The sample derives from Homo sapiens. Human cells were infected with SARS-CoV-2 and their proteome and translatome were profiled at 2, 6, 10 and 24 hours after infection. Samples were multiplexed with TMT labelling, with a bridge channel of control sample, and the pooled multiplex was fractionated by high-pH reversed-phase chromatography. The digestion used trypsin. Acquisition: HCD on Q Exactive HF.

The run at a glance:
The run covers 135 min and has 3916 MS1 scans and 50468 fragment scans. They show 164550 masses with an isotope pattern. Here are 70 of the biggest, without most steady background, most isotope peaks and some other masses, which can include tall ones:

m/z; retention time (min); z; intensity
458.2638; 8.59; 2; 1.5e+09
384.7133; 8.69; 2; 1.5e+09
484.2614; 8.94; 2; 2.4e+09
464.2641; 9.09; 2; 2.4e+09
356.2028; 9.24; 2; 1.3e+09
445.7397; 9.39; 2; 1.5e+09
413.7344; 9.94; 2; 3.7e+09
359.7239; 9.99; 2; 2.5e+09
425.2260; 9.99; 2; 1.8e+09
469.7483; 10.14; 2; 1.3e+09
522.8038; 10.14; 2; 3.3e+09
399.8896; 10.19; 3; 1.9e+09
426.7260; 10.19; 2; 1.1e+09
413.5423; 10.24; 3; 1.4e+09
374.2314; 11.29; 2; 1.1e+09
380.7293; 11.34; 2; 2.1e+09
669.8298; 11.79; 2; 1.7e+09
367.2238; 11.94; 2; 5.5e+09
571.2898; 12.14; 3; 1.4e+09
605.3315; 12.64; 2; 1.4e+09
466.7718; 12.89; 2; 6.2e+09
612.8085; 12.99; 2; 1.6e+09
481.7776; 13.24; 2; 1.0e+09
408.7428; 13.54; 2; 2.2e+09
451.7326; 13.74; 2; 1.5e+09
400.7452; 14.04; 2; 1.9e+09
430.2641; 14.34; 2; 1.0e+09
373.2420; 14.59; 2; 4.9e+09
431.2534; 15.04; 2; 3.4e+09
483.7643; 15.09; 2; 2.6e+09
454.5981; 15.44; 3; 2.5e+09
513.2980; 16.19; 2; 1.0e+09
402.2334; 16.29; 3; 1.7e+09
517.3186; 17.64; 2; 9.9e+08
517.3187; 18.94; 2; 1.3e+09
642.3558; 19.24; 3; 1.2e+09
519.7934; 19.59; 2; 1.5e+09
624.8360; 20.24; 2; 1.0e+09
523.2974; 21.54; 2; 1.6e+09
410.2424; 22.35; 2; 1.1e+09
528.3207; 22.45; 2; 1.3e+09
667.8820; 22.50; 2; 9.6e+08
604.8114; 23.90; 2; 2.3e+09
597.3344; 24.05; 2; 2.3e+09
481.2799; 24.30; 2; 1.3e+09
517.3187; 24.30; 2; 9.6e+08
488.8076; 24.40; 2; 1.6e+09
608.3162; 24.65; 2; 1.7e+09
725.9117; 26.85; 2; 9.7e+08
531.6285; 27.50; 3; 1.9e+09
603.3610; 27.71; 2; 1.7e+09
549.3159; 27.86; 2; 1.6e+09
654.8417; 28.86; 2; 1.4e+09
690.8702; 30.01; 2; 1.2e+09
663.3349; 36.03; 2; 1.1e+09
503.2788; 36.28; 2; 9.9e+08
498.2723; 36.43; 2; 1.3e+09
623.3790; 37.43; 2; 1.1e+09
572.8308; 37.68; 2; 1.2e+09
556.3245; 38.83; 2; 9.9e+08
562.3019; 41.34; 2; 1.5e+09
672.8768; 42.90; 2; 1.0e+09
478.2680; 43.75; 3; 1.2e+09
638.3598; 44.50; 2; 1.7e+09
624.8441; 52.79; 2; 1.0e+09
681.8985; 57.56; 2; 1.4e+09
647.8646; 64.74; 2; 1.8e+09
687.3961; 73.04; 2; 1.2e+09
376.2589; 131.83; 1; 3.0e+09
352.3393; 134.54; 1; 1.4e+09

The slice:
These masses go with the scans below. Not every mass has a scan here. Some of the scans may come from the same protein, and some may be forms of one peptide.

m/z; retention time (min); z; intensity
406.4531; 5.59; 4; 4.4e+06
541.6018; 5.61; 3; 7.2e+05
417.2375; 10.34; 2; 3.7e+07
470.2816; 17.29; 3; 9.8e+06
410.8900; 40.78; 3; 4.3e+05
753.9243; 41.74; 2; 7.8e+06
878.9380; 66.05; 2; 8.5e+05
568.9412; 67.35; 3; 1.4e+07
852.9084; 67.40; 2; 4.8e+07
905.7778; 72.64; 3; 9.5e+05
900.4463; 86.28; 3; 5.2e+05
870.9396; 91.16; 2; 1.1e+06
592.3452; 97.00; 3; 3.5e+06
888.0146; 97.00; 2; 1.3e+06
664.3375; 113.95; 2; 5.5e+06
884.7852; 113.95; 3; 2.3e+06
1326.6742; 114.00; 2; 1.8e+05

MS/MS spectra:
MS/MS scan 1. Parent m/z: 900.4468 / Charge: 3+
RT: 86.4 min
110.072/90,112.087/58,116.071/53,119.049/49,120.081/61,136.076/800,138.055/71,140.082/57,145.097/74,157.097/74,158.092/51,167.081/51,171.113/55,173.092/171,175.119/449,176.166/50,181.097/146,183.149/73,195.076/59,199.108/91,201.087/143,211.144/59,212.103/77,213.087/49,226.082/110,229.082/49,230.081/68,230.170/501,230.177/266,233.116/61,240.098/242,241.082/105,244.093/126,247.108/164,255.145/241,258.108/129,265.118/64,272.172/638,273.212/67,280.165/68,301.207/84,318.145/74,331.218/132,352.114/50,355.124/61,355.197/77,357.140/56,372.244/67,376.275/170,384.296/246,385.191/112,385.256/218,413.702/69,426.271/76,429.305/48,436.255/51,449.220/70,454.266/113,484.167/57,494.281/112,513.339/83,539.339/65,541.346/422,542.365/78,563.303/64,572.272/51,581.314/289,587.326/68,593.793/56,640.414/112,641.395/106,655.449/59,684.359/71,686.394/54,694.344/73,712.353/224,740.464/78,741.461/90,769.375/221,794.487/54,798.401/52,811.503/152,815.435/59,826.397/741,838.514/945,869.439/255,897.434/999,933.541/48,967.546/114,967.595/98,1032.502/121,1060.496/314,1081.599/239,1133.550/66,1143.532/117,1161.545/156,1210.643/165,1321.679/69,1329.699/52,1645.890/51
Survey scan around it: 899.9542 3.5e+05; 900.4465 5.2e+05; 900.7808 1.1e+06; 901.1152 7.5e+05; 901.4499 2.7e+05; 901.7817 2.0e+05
Top hit: (tmt)-TYSMGGAYTAEQENEPTVGVIPR, 99%
Protein: Chromosome-associated kinesin KIF4A (KIF4A, O95239)
Fragment matches: b7 (897.434); y8 (838.514); immonium Y (136.076); b6 (826.397); y2 (272.172); intact tag (230.170); y1 (175.119); y5 (541.346); b8 (1060.496); b3 (581.314); a7 (869.439); int. EQ-H2O (240.098); y2-NH3 (255.145); y10 (1081.599); b4 (712.353); b5 (769.375); y3 (385.256); int. TA (173.092); y11 (1210.643); int. YT-H2O (247.108); b9 (1161.545); int. PT-H2O (181.097); int. AE (201.087); b1 (331.218); int. EQ (258.108); int. EN (244.093); a8 (1032.502); b9-H2O (1143.532); int. PTVGV (454.266); y6 (640.414); b2 (494.281); int. EN-H2O (226.082); int. PT (199.108); y7 (741.461); int. PTVG (355.197); int. TA-CO (145.097); int. VG (157.097); int. IP-CO (183.149); b4-H2O (694.344); a4 (684.359); y12-NH3 (1321.679); a9 (1133.550); b3-H2O (563.303); int. YT (265.118); int. IP (211.144); immonium R-NH3 (112.087); int. PT-CO (171.113); a6 (798.401); y1-NH3 (158.092)

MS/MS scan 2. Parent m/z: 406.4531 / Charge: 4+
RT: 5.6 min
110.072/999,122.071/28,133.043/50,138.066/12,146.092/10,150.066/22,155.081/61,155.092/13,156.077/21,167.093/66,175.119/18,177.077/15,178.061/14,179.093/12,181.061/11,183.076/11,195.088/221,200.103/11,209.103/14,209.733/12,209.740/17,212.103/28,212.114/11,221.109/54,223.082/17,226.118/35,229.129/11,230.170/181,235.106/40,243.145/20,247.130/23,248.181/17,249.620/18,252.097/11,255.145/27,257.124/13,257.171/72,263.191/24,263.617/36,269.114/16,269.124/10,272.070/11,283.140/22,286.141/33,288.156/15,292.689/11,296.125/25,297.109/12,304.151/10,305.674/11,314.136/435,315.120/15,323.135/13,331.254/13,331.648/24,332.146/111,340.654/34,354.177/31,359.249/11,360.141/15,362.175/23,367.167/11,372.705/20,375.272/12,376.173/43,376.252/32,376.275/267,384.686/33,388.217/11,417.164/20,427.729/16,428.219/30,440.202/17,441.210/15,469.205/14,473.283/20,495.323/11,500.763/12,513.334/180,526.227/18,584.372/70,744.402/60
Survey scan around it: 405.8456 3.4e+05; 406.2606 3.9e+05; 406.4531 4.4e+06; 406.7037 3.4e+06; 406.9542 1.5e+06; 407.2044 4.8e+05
Top hit: HGHHGPGAQC(cam)AHK(tmt), 99%
Protein: Dolichyl-diphosphooligosaccharide--protein glycosyltransferase subunit STT3B (STT3B, Q8TCJ2)
Fragment matches: immonium H (110.072); b3-H2O (314.136); y1 (376.275); b2 (195.088); intact tag (230.170); y2 (513.334); b3 (332.146); y2 2+ (257.171); y3 (584.372); a2 (167.093); int. GP (155.081); y4 (744.402); immonium C(cam) (133.043); b8 2+ (376.173); b4 2+ (235.106); b5 2+ (263.617); int. PGA (226.118); b7 2+ (340.654); int. PGAQ (354.177); y5-NH3 2+ (428.219); int. GPG (212.103); b7-H2O 2+ (331.648); int. GPGA (283.140); y4 2+ (372.705); b5 (526.227); b9 2+ (440.202); a4 (441.210); b2-H2O (177.077); int. AH (209.103); b4 (469.205); int. GAQ (257.124); y7 2+ (500.763); b8-H2O 2+ (367.167); y1-NH3 (359.249); y2-H2O (495.323); y3 2+ (292.689); int. AQ (200.103); a3 (304.151)

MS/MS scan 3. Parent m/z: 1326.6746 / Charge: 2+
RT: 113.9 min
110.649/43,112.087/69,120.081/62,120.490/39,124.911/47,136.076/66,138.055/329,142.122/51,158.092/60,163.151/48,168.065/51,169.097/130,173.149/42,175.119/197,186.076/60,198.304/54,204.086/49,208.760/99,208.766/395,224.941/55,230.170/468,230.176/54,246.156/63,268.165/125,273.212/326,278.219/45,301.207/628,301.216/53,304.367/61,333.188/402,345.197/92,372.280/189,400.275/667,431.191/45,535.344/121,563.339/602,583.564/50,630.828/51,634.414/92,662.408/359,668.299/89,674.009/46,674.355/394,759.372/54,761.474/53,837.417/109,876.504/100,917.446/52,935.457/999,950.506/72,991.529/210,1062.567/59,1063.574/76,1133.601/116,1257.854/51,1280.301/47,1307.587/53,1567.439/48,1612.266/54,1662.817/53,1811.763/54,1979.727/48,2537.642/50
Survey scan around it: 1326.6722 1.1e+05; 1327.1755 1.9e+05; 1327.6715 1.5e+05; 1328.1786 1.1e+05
Top hit: (tmt)-AVYVVDDAAVLGAEDPAVYGDSAR, 99%
Protein: Protein KTI12 homolog (KTI12, Q96EK9)
Fragment matches: y9 (935.457); b2 (400.275); b1 (301.207); b3 (563.339); intact tag (230.170); y3 (333.188); b4 (662.408); a1 (273.212); b7 (991.529); y1 (175.119); a2 (372.280); int. PA (169.097); int. PAV (268.165); a3 (535.344); b9 (1133.601); b6 (876.504); a4 (634.414); y6 (668.299); b8 isotope (1063.574); immonium R-NH3 (112.087); immonium Y (136.076); y2 (246.156); y1-NH3 (158.092); b8 (1062.567); b5 (761.474); y13 (1307.587); y9-H2O (917.446); y4-NH3 (431.191)

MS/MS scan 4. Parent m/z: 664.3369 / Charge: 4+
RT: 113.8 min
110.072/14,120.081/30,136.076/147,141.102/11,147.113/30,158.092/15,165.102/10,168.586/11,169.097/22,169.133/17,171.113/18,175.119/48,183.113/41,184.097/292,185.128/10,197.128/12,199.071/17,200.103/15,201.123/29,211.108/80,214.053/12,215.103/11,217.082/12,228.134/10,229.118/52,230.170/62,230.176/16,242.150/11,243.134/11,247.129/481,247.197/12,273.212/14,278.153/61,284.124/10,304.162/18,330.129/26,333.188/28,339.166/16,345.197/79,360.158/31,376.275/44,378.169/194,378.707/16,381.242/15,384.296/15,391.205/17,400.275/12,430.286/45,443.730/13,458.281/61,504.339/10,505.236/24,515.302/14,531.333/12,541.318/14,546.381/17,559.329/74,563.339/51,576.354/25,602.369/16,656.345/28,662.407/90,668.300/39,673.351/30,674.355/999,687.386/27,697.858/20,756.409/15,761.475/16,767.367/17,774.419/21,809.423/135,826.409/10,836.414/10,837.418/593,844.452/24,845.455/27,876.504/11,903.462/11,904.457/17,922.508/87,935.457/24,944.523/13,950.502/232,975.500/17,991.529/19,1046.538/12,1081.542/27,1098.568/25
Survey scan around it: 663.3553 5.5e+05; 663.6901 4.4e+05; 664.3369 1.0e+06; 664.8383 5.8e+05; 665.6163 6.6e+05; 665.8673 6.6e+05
Top hit: (tmt)-AVYVVDDAAVLGAEDPAVYGDSAR at M+2, 90%
Protein: Protein KTI12 homolog (KTI12, Q96EK9)
Fragment matches: immonium Y (136.076); b4 (662.407); intact tag (230.170); b3 (563.339); y1 (175.119); y6 (668.300); y3 (333.188); y5 (505.236); y9 (935.457); b7 (991.529); y7 (767.367); b5 (761.475); y1-NH3 (158.092); a1 (273.212); b2 (400.275); b6 (876.504)

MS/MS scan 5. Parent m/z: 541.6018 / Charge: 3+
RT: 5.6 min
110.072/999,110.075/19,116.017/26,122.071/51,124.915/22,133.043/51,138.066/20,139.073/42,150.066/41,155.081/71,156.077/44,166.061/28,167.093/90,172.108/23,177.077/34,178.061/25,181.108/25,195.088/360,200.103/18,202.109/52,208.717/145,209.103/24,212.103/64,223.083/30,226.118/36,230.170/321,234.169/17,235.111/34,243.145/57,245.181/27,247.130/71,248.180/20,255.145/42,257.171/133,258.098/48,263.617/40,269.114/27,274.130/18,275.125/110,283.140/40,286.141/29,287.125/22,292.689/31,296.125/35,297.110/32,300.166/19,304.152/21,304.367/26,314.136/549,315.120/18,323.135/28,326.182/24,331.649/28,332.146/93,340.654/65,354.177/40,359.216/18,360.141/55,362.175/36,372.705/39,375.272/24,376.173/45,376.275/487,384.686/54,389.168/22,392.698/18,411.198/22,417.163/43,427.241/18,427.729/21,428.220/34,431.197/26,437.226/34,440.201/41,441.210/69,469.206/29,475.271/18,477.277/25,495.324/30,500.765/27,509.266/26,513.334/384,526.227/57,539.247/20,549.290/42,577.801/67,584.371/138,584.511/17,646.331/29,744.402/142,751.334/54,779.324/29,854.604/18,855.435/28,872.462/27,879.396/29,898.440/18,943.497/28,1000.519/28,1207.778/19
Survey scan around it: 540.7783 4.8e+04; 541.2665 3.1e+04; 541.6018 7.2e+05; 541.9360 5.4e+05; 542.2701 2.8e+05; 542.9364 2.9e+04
Same neutral mass as scan 2, in a different charge state and at about the same time. Recurring here: that scan's y1, y2, y2 2+, y3, y3 2+, y4, y4 2+ and y7 2+.
Top hit: HGHHGPGAQC(cam)AHK(tmt), 99%
Protein: Dolichyl-diphosphooligosaccharide--protein glycosyltransferase subunit STT3B (STT3B, Q8TCJ2)
Fragment matches: immonium H (110.072); b3-H2O (314.136); y1 (376.275); y2 (513.334); b2 (195.088); intact tag (230.170); y4 (744.402); y3 (584.371); y2 2+ (257.171); int. HH (275.125); b3 (332.146); a2 (167.093); int. GP (155.081); int. HH-CO (247.130); a4 (441.210); y9 2+ (577.801); b7 2+ (340.654); int. GPG (212.103); b5 (526.227); b8 (751.334); immonium C(cam) (133.043); b8 2+ (376.173); y8 2+ (549.290); b9 2+ (440.201); b5 2+ (263.617); int. PGAQ (354.177); int. GPGA (283.140); y4 2+ (372.705); int. PGA (226.118); b2-H2O (177.077); y5-NH3 2+ (428.220); y3 2+ (292.689); y2-H2O (495.324); b9 (879.396); b4 (469.206); y10 2+ (646.331); y5-NH3 (855.435); y6 (943.497); y7 (1000.519); b7-H2O 2+ (331.649); y7 2+ (500.765); y5 (872.462); b9-H2O 2+ (431.197); int. AH-CO (181.108); int. AH (209.103); int. AQ-CO (172.108); int. GHHG (389.168); a3 (304.152); int. AQ (200.103)

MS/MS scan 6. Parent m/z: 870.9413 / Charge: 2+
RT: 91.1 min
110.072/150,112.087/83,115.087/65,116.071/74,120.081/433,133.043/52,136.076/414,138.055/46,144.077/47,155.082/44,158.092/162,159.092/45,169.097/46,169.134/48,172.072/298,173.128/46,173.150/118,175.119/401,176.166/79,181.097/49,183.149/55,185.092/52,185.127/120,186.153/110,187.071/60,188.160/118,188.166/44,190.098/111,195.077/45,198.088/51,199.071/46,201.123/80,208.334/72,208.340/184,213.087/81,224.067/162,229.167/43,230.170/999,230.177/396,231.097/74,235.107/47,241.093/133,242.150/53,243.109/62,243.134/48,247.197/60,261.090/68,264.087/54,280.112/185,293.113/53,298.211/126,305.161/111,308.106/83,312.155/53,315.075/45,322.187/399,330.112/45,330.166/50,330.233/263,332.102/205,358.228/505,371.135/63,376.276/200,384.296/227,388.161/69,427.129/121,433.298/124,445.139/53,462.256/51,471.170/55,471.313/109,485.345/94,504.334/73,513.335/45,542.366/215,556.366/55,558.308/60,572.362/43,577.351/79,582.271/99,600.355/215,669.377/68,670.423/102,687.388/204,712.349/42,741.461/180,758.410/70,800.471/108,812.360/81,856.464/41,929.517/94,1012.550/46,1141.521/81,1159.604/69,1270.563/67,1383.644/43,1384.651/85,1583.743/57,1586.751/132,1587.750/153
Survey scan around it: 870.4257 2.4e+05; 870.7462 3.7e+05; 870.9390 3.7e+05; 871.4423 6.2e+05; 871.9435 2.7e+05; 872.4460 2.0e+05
Top hit: (tmt)-QIESLETEMEFR, 99%
Protein: Chromosome-associated kinesin KIF4A (KIF4A, O95239)
Fragment matches: intact tag (230.170); b1 (358.228); immonium F (120.081); y1 (175.119); y2 (322.187); a1 (330.233); b3 (600.355); b4 (687.388); y1-NH3 (158.092); y2-NH3 (305.161); b2 (471.313); b5 (800.471); y4 (582.271); b6 (929.517); immonium R-NH3 (112.087); y9 (1141.521); y6 (812.360); b8 (1159.604); b4-H2O (669.377); y10 (1270.563); int. IES-H2O (312.155); int. IES (330.166); b7-H2O (1012.550); y11 (1383.644); a3 (572.362)

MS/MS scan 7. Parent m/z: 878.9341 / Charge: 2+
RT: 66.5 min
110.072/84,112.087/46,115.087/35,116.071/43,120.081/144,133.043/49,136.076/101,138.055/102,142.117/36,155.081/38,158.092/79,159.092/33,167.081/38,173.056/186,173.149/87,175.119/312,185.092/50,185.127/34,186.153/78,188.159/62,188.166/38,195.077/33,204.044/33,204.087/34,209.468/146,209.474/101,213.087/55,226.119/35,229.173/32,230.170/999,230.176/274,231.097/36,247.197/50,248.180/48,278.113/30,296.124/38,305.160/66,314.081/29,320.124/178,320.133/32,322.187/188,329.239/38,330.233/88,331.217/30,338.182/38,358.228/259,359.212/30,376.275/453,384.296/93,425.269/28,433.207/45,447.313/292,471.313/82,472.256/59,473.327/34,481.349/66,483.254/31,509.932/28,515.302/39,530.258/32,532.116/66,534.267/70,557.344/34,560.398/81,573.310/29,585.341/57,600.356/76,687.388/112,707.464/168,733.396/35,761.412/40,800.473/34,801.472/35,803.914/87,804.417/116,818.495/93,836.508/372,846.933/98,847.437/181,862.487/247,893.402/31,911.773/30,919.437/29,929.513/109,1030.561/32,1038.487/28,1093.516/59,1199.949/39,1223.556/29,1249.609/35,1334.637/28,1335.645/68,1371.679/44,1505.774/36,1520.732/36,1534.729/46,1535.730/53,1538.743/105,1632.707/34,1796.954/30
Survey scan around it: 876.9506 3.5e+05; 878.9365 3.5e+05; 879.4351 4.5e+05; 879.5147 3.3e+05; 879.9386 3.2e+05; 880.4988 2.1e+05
Relative to scan 6, the neutral mass is about 15.99 Da heavier. Recurring here: that scan's b1, b2, b3, b4, b5, b6, y1 and y2.
Top hit: (tmt)-QIESLETEM(ox)EFR, 99%
Protein: Chromosome-associated kinesin KIF4A (KIF4A, O95239)
Fragment matches: intact tag (230.170); y1 (175.119); b1 (358.228); y2 (322.187); prec-CH4SO 2+ isotope (847.437); immonium F (120.081); b4 (687.388); b6 (929.513); prec-CH4SO 2+ (846.933); a1 (330.233); b2 (471.313); y1-NH3 (158.092); b3 (600.356); y4-CH4SO (534.267); y11-CH4SO (1335.645); y2-NH3 (305.160); y9-CH4SO (1093.516); immonium R-NH3 (112.087); b10-CH4SO (1371.679); b5 isotope (801.472); b5 (800.473); b7 (1030.561); y7-CH4SO (893.402)

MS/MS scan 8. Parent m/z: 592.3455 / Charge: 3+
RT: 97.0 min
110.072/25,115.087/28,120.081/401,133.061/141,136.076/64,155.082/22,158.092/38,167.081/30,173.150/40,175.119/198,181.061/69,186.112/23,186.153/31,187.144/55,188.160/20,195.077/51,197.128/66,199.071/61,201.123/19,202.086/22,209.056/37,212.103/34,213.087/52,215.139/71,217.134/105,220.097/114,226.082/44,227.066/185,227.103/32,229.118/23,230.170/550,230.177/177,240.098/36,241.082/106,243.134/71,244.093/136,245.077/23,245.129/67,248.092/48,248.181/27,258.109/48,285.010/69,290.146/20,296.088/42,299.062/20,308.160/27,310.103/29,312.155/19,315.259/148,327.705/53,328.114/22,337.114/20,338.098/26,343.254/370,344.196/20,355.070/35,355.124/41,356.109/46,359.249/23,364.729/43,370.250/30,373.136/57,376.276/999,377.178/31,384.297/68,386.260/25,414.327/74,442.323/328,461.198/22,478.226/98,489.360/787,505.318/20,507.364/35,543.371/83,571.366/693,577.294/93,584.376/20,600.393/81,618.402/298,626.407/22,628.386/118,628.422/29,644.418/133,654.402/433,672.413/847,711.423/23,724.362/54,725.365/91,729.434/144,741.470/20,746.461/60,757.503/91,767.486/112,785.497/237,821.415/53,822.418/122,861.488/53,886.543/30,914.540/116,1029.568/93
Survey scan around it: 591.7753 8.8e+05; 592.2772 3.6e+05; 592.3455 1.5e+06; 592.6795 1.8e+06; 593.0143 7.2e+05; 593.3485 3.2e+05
Top hit: (tmt)-LVETLEDQELK(tmt), 99%
Protein: Chromosome-associated kinesin KIF4A (KIF4A, O95239) (or a close relative)
Fragment matches: y1 (376.276); b4 (672.413); y2 (489.360); b3 (571.366); intact tag (230.170); b4-H2O (654.402); b1 (343.254); b2 (442.323); y3 (618.402); b5 (785.497); int. ED-H2O (227.066); a1 (315.259); y4-NH3 (729.434); int. DQ (244.093); a4 (644.418); b6 (914.540); b5-H2O (767.486); b7 (1029.568); a5 (757.503); a3 (543.371); y3-H2O (600.393); a2 (414.327); int. TL (215.139); int. LE (243.134); int. TL-H2O (197.128); y4 (746.461); int. EDQ (373.136); int. TL-CO (187.144); y5 (861.488); int. QE (258.109); y4-H2O 2+ (364.729); int. EDQ-H2O (355.124); int. QE-H2O (240.098); a6 (886.543); int. ED (245.077); int. VE (229.118); y1-NH3 (359.249); int. VE-CO (201.123)

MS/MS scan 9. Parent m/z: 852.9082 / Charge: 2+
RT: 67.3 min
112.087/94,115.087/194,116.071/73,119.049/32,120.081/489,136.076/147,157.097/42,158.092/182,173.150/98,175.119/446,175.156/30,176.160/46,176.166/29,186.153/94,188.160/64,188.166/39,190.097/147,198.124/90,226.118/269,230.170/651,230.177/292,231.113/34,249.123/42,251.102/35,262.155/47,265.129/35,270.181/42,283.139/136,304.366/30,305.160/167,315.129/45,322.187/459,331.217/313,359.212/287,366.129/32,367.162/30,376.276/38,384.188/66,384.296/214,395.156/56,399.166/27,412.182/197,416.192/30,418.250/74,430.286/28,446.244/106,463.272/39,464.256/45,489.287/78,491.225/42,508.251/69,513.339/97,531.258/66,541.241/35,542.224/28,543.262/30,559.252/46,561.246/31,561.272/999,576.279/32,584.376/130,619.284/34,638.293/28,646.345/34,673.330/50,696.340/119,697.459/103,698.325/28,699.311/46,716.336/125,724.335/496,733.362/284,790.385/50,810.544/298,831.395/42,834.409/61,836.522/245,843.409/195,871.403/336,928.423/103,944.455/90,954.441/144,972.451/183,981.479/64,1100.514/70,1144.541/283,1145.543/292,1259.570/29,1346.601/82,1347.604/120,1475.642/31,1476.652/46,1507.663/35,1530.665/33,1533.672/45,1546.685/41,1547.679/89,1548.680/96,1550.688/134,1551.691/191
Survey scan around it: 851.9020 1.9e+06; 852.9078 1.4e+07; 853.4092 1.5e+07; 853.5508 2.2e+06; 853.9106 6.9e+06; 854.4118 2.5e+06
Top hit: (tmt)-ESDYFTPQGEFR, 99%
Protein: Dolichyl-diphosphooligosaccharide--protein glycosyltransferase subunit STT3B (STT3B, Q8TCJ2)
Fragment matches: b3 (561.272); intact tag (230.170); b4 (724.335); immonium F (120.081); y2 (322.187); y1 (175.119); b5 (871.403); a1 (331.217); y9 isotope (1145.543); b1 (359.212); y6 (733.362); y9 (1144.541); int. PQ (226.118); int. PQGE (412.182); a5 (843.409); b6 (972.451); y1-NH3 (158.092); y2-NH3 (305.160); immonium Y (136.076); b6-H2O (954.441); int. PQG (283.139); y6-NH3 (716.336); y11 isotope (1347.604); a4 (696.340); b2 (446.244); immonium R-NH3 (112.087); int. PQ-CO (198.124); a6 (944.455); y11 (1346.601); a2 (418.250); y4 (508.251); int. TPQG (384.188); y8 (981.479); y7 (834.409); int. PQGEF (559.252); int. QGE (315.129); int. FT (249.123); y4-NH3 (491.225); int. FT-H2O (231.113); y5-NH3 (619.284); int. SDY (366.129); b3-H2O (543.262); y10 (1259.570)

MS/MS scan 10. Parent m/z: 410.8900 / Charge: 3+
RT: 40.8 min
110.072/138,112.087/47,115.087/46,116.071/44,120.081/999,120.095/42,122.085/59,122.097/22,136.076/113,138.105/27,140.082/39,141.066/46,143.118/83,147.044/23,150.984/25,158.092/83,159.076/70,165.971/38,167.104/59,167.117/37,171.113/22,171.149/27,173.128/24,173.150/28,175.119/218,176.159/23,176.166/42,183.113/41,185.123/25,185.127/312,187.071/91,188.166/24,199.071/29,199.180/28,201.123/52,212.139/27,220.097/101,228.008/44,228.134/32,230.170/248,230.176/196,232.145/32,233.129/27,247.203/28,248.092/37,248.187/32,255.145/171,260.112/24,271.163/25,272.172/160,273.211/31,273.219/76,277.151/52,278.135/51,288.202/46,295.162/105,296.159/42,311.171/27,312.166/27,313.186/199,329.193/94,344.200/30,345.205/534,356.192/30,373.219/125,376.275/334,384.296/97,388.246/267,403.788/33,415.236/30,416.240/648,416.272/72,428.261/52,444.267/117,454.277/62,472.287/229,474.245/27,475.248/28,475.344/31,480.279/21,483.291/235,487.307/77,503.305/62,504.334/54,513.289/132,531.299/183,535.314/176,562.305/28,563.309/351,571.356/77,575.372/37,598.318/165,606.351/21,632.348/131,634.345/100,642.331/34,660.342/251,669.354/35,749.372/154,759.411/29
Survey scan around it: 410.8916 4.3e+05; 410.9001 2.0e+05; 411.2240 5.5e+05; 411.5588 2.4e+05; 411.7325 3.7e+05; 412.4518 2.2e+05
Top hit: unassigned

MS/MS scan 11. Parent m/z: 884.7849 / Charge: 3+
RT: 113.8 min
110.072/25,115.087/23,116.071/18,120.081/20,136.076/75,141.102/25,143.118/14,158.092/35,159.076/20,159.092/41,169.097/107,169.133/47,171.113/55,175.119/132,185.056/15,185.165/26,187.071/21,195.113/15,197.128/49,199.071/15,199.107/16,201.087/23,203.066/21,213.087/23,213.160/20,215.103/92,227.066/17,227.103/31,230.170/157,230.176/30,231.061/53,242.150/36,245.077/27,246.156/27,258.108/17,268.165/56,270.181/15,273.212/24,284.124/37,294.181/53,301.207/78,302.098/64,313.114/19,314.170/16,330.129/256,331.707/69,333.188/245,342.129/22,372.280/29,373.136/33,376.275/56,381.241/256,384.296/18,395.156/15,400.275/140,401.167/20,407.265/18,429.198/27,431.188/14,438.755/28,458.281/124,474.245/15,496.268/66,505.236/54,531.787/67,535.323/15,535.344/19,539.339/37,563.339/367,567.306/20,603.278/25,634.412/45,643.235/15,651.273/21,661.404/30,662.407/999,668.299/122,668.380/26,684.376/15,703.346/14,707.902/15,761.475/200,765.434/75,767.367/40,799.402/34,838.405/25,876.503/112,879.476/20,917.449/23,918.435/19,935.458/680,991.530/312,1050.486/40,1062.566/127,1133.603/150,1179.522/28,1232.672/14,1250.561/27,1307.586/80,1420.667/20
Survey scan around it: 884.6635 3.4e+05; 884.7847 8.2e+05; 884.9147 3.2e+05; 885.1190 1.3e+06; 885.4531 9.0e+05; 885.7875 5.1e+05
Same neutral mass as scan 3, at another charge and at about the same time. The peaks in common include scan 3's b8, b9, y1, y2, y3, y6, y9 and y13.
Top hit: (tmt)-AVYVVDDAAVLGAEDPAVYGDSAR, 99%
Protein: Protein KTI12 homolog (KTI12, Q96EK9)
Fragment matches: b4 (662.407); y9 (935.458); b3 (563.339); b7 (991.530); int. VDD (330.129); y3 (333.188); b5 (761.475); intact tag (230.170); b9 (1133.603); b2 (400.275); y1 (175.119); b8 (1062.566); y6 (668.299); b6 (876.503); int. PA (169.097); int. VD (215.103); y13 (1307.586); b1 (301.207); immonium Y (136.076); int. DDA (302.098); int. PAV (268.165); int. AV (171.113); y5 (505.236); int. DD (231.061); a4 (634.412); y7 (767.367); y10 (1050.486); int. DPA (284.124); int. AAV (242.150); y1-NH3 (158.092); int. DDAA (373.136); a2 (372.280); y11 (1179.522); y12 (1250.561); int. VVDD (429.198); int. ED (245.077); y2 (246.156); int. VL-CO (185.165); y8 (838.405); int. PAVYGD (603.278); int. PA-CO (141.102); a1 (273.212); int. DP (213.087); y9-H2O (917.449); int. AE (201.087); int. EDP (342.129); int. DS (203.066); y6-NH3 (651.273); int. DA (187.071); y14 (1420.667); int. VL (213.160); int. SA (159.076); int. VDDA (401.167); a3 (535.344); y9-NH3 (918.435); int. DAA (258.108); int. ED-H2O (227.066); int. VVD (314.170); int. VLG (270.181); int. DS-H2O (185.056); b10 (1232.672); y4-NH3 (431.188); int. AV-CO (143.118)

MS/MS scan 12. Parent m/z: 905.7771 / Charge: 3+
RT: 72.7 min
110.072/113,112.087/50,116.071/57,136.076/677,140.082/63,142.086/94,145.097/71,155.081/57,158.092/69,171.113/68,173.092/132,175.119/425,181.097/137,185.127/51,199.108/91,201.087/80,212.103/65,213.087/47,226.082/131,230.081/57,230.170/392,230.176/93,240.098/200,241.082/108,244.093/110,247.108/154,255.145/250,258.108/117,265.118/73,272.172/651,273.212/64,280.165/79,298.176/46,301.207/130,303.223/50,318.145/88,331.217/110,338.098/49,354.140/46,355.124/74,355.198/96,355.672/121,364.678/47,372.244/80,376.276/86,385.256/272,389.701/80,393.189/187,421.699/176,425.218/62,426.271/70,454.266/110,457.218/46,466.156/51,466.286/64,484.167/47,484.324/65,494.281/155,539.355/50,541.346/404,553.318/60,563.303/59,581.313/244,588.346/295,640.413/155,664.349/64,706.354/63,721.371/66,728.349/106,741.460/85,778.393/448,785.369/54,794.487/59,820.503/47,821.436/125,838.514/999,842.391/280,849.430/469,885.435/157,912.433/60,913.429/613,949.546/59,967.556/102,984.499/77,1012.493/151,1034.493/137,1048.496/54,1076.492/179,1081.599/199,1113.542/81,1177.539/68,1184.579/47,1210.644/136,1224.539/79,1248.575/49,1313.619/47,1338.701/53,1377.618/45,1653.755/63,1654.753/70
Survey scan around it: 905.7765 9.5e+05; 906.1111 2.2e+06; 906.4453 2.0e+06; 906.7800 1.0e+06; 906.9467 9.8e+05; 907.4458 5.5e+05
Relative to scan 1, the neutral mass is about 15.99 Da heavier. Recurring here: that scan's y2, y3, y5, y6, y7, y8, y10 and y11. Shifted by that mass: scan 1's b4 to 728.349, b5 to 785.369, b6 to 842.391, b7 to 913.429, b8 to 1076.492.
Top hit: (tmt)-TYSM(ox)GGAYTAEQENEPTVGVIPR, 99%
Protein: Chromosome-associated kinesin KIF4A (KIF4A, O95239)
Fragment matches: y8 (838.514); immonium Y (136.076); y2 (272.172); b7 (913.429); b7-CH4SO (849.430); b6-CH4SO (778.393); y1 (175.119); y5 (541.346); intact tag (230.170); b6 (842.391); y3 (385.256); y2-NH3 (255.145); b3 (581.313); int. EQ-H2O (240.098); y10 (1081.599); b8 (1076.492); a7 (885.435); y6 (640.413); b2 (494.281); int. YT-H2O (247.108); b8-CH4SO (1012.493); int. PT-H2O (181.097); y11 (1210.644); int. TA (173.092); int. EN-H2O (226.082); int. EQ (258.108); b1 (331.217); int. EN (244.093); int. PTVGV (454.266); b4 (728.349); y9 (967.556); int. PTVG (355.198); int. PT (199.108); y7 (741.460); b9-CH4SO (1113.542); int. AE (201.087); int. PTV-H2O (280.165); int. YT (265.118); int. TA-CO (145.097); y1-NH3 (158.092); b9 (1177.539); int. PT-CO (171.113); b5-CH4SO (721.371); y4 (484.324); b4-CH4SO (664.349); a2 (466.286); a3 (553.318); b3-H2O (563.303); y9-H2O (949.546); int. TA-H2O (155.081); b5 (785.369); a8 (1048.496); y12 (1338.701); a1 (303.223); immonium R-NH3 (112.087); b10 (1248.575); b10-CH4SO (1184.579); y8-H2O (820.503); b11-CH4SO (1313.619); int. PTV (298.176); b11 (1377.618)

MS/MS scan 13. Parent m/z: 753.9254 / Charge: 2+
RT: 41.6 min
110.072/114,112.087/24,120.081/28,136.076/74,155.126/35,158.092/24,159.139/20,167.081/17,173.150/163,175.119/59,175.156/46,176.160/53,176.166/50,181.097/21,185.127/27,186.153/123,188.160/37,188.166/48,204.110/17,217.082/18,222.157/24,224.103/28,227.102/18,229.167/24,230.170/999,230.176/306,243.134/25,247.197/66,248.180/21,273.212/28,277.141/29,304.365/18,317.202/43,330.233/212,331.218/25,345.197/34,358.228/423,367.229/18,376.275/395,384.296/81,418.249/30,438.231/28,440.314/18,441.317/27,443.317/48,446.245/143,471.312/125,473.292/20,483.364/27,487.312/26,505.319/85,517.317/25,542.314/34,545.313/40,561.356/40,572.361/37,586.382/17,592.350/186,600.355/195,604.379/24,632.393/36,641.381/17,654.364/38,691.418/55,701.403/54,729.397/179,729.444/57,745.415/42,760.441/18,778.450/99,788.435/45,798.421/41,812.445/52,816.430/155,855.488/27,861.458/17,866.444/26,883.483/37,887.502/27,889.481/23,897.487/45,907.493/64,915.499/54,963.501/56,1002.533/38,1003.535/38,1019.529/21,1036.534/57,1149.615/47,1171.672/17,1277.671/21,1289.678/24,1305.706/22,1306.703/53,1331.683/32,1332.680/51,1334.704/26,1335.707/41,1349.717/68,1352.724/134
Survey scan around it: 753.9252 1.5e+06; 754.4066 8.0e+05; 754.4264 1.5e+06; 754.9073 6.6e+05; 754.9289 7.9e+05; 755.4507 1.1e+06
Top hit: (tmt)-QLEESVSEK(tmt), 99%
Protein: Chromosome-associated kinesin KIF4A (KIF4A, O95239)
Fragment matches: intact tag (230.170); b1 (358.228); y1 (376.275); a1 (330.233); b3 (600.355); y3 (592.350); b4 (729.397); b5 (816.430); b2 (471.312); y5 (778.450); y2 (505.319); y6 (907.493); y7 (1036.534); y4 (691.418); a4 (701.403); b6 (915.499); a2 (443.317); y8 (1149.615); b6-H2O (897.487); a5 (788.435); prec-NH3 2+ (745.415); b5-H2O (798.421); b7 isotope (1003.535); b7 (1002.533); a3 (572.361); a6 (887.502); y2-H2O (487.312); y6-H2O (889.481); y5-H2O (760.441)

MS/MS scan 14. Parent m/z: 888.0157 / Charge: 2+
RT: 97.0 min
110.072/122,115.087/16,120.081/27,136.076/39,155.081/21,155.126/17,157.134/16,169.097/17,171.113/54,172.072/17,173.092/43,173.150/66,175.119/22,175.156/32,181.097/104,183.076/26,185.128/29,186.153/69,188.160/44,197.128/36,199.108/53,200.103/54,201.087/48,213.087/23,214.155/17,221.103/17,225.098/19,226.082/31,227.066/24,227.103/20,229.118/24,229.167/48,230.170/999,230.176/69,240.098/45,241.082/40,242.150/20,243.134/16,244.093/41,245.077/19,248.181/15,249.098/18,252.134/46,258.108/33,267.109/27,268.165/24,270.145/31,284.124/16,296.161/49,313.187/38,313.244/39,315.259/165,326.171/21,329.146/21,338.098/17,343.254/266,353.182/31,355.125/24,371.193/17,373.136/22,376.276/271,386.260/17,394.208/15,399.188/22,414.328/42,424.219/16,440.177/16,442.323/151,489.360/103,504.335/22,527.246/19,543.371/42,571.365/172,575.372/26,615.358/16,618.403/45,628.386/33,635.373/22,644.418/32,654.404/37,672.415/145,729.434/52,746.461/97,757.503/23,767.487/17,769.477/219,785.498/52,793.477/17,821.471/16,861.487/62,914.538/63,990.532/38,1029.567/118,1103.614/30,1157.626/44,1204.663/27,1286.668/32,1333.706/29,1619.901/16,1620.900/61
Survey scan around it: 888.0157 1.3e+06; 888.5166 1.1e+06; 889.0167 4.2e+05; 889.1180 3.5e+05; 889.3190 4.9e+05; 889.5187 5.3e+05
The same neutral mass as scan 8, at another charge and at about the same time. The peaks in common include scan 8's b5, b6, b7, y1, y2, y3, y4 and y5.
Top hit: (tmt)-LVETLEDQELK(tmt), 99%
Protein: Chromosome-associated kinesin KIF4A (KIF4A, O95239) (or a close relative)
Fragment matches: intact tag (230.170); y1 (376.276); b1 (343.254); b3 (571.365); a1 (315.259); b2 (442.323); b4 (672.415); b7 (1029.567); y2 (489.360); y4 (746.461); b6 (914.538); y5 (861.487); y4-NH3 (729.434); b5 (785.498); y3 (618.403); b8 (1157.626); a3 (543.371); a2 (414.328); y6 (990.532); b4-H2O (654.404); a4 (644.418); b9 (1286.668); int. QEL-H2O (353.182); y7 (1103.614); y9 (1333.706); y8 (1204.663); int. EDQ-H2O (355.125); a5 (757.503); int. EDQ (373.136); int. QEL (371.193); b5-H2O (767.487)

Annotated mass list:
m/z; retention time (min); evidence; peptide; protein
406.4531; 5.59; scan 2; HGHHGPGAQC(cam)AHK(tmt); STT3B
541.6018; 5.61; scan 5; HGHHGPGAQC(cam)AHK(tmt); STT3B
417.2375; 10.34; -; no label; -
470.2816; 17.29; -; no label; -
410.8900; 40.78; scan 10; no label; -
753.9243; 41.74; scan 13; (tmt)-QLEESVSEK(tmt); KIF4A
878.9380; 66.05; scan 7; (tmt)-QIESLETEM(ox)EFR; KIF4A
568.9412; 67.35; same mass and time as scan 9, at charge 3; (tmt)-ESDYFTPQGEFR; STT3B
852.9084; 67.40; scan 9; (tmt)-ESDYFTPQGEFR; STT3B
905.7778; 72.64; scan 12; (tmt)-TYSM(ox)GGAYTAEQENEPTVGVIPR; KIF4A
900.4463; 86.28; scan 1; (tmt)-TYSMGGAYTAEQENEPTVGVIPR; KIF4A
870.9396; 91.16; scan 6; (tmt)-QIESLETEMEFR; KIF4A
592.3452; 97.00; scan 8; (tmt)-LVETLEDQELK(tmt); KIF4A (or a close relative)
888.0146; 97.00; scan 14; (tmt)-LVETLEDQELK(tmt); KIF4A (or a close relative)
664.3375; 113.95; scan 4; (tmt)-AVYVVDDAAVLGAEDPAVYGDSAR at M+2; KTI12
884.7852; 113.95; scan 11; (tmt)-AVYVVDDAAVLGAEDPAVYGDSAR; KTI12
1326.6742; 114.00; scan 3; (tmt)-AVYVVDDAAVLGAEDPAVYGDSAR; KTI12

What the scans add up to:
- Scans 1, 6, 7, 8, 12, 13 and 14: 4 peptides of Chromosome-associated kinesin KIF4A (KIF4A, O95239). These scans cover residues 95-117, 450-460, 819-830 and 947-955 of its 1232 residues. 1 of the peptides could also come from a close relative.
- Scans 2, 5 and 9: 2 peptides of Dolichyl-diphosphooligosaccharide--protein glycosyltransferase subunit STT3B (STT3B, Q8TCJ2). These scans cover residues 31-43 and 692-703 of its 826 residues.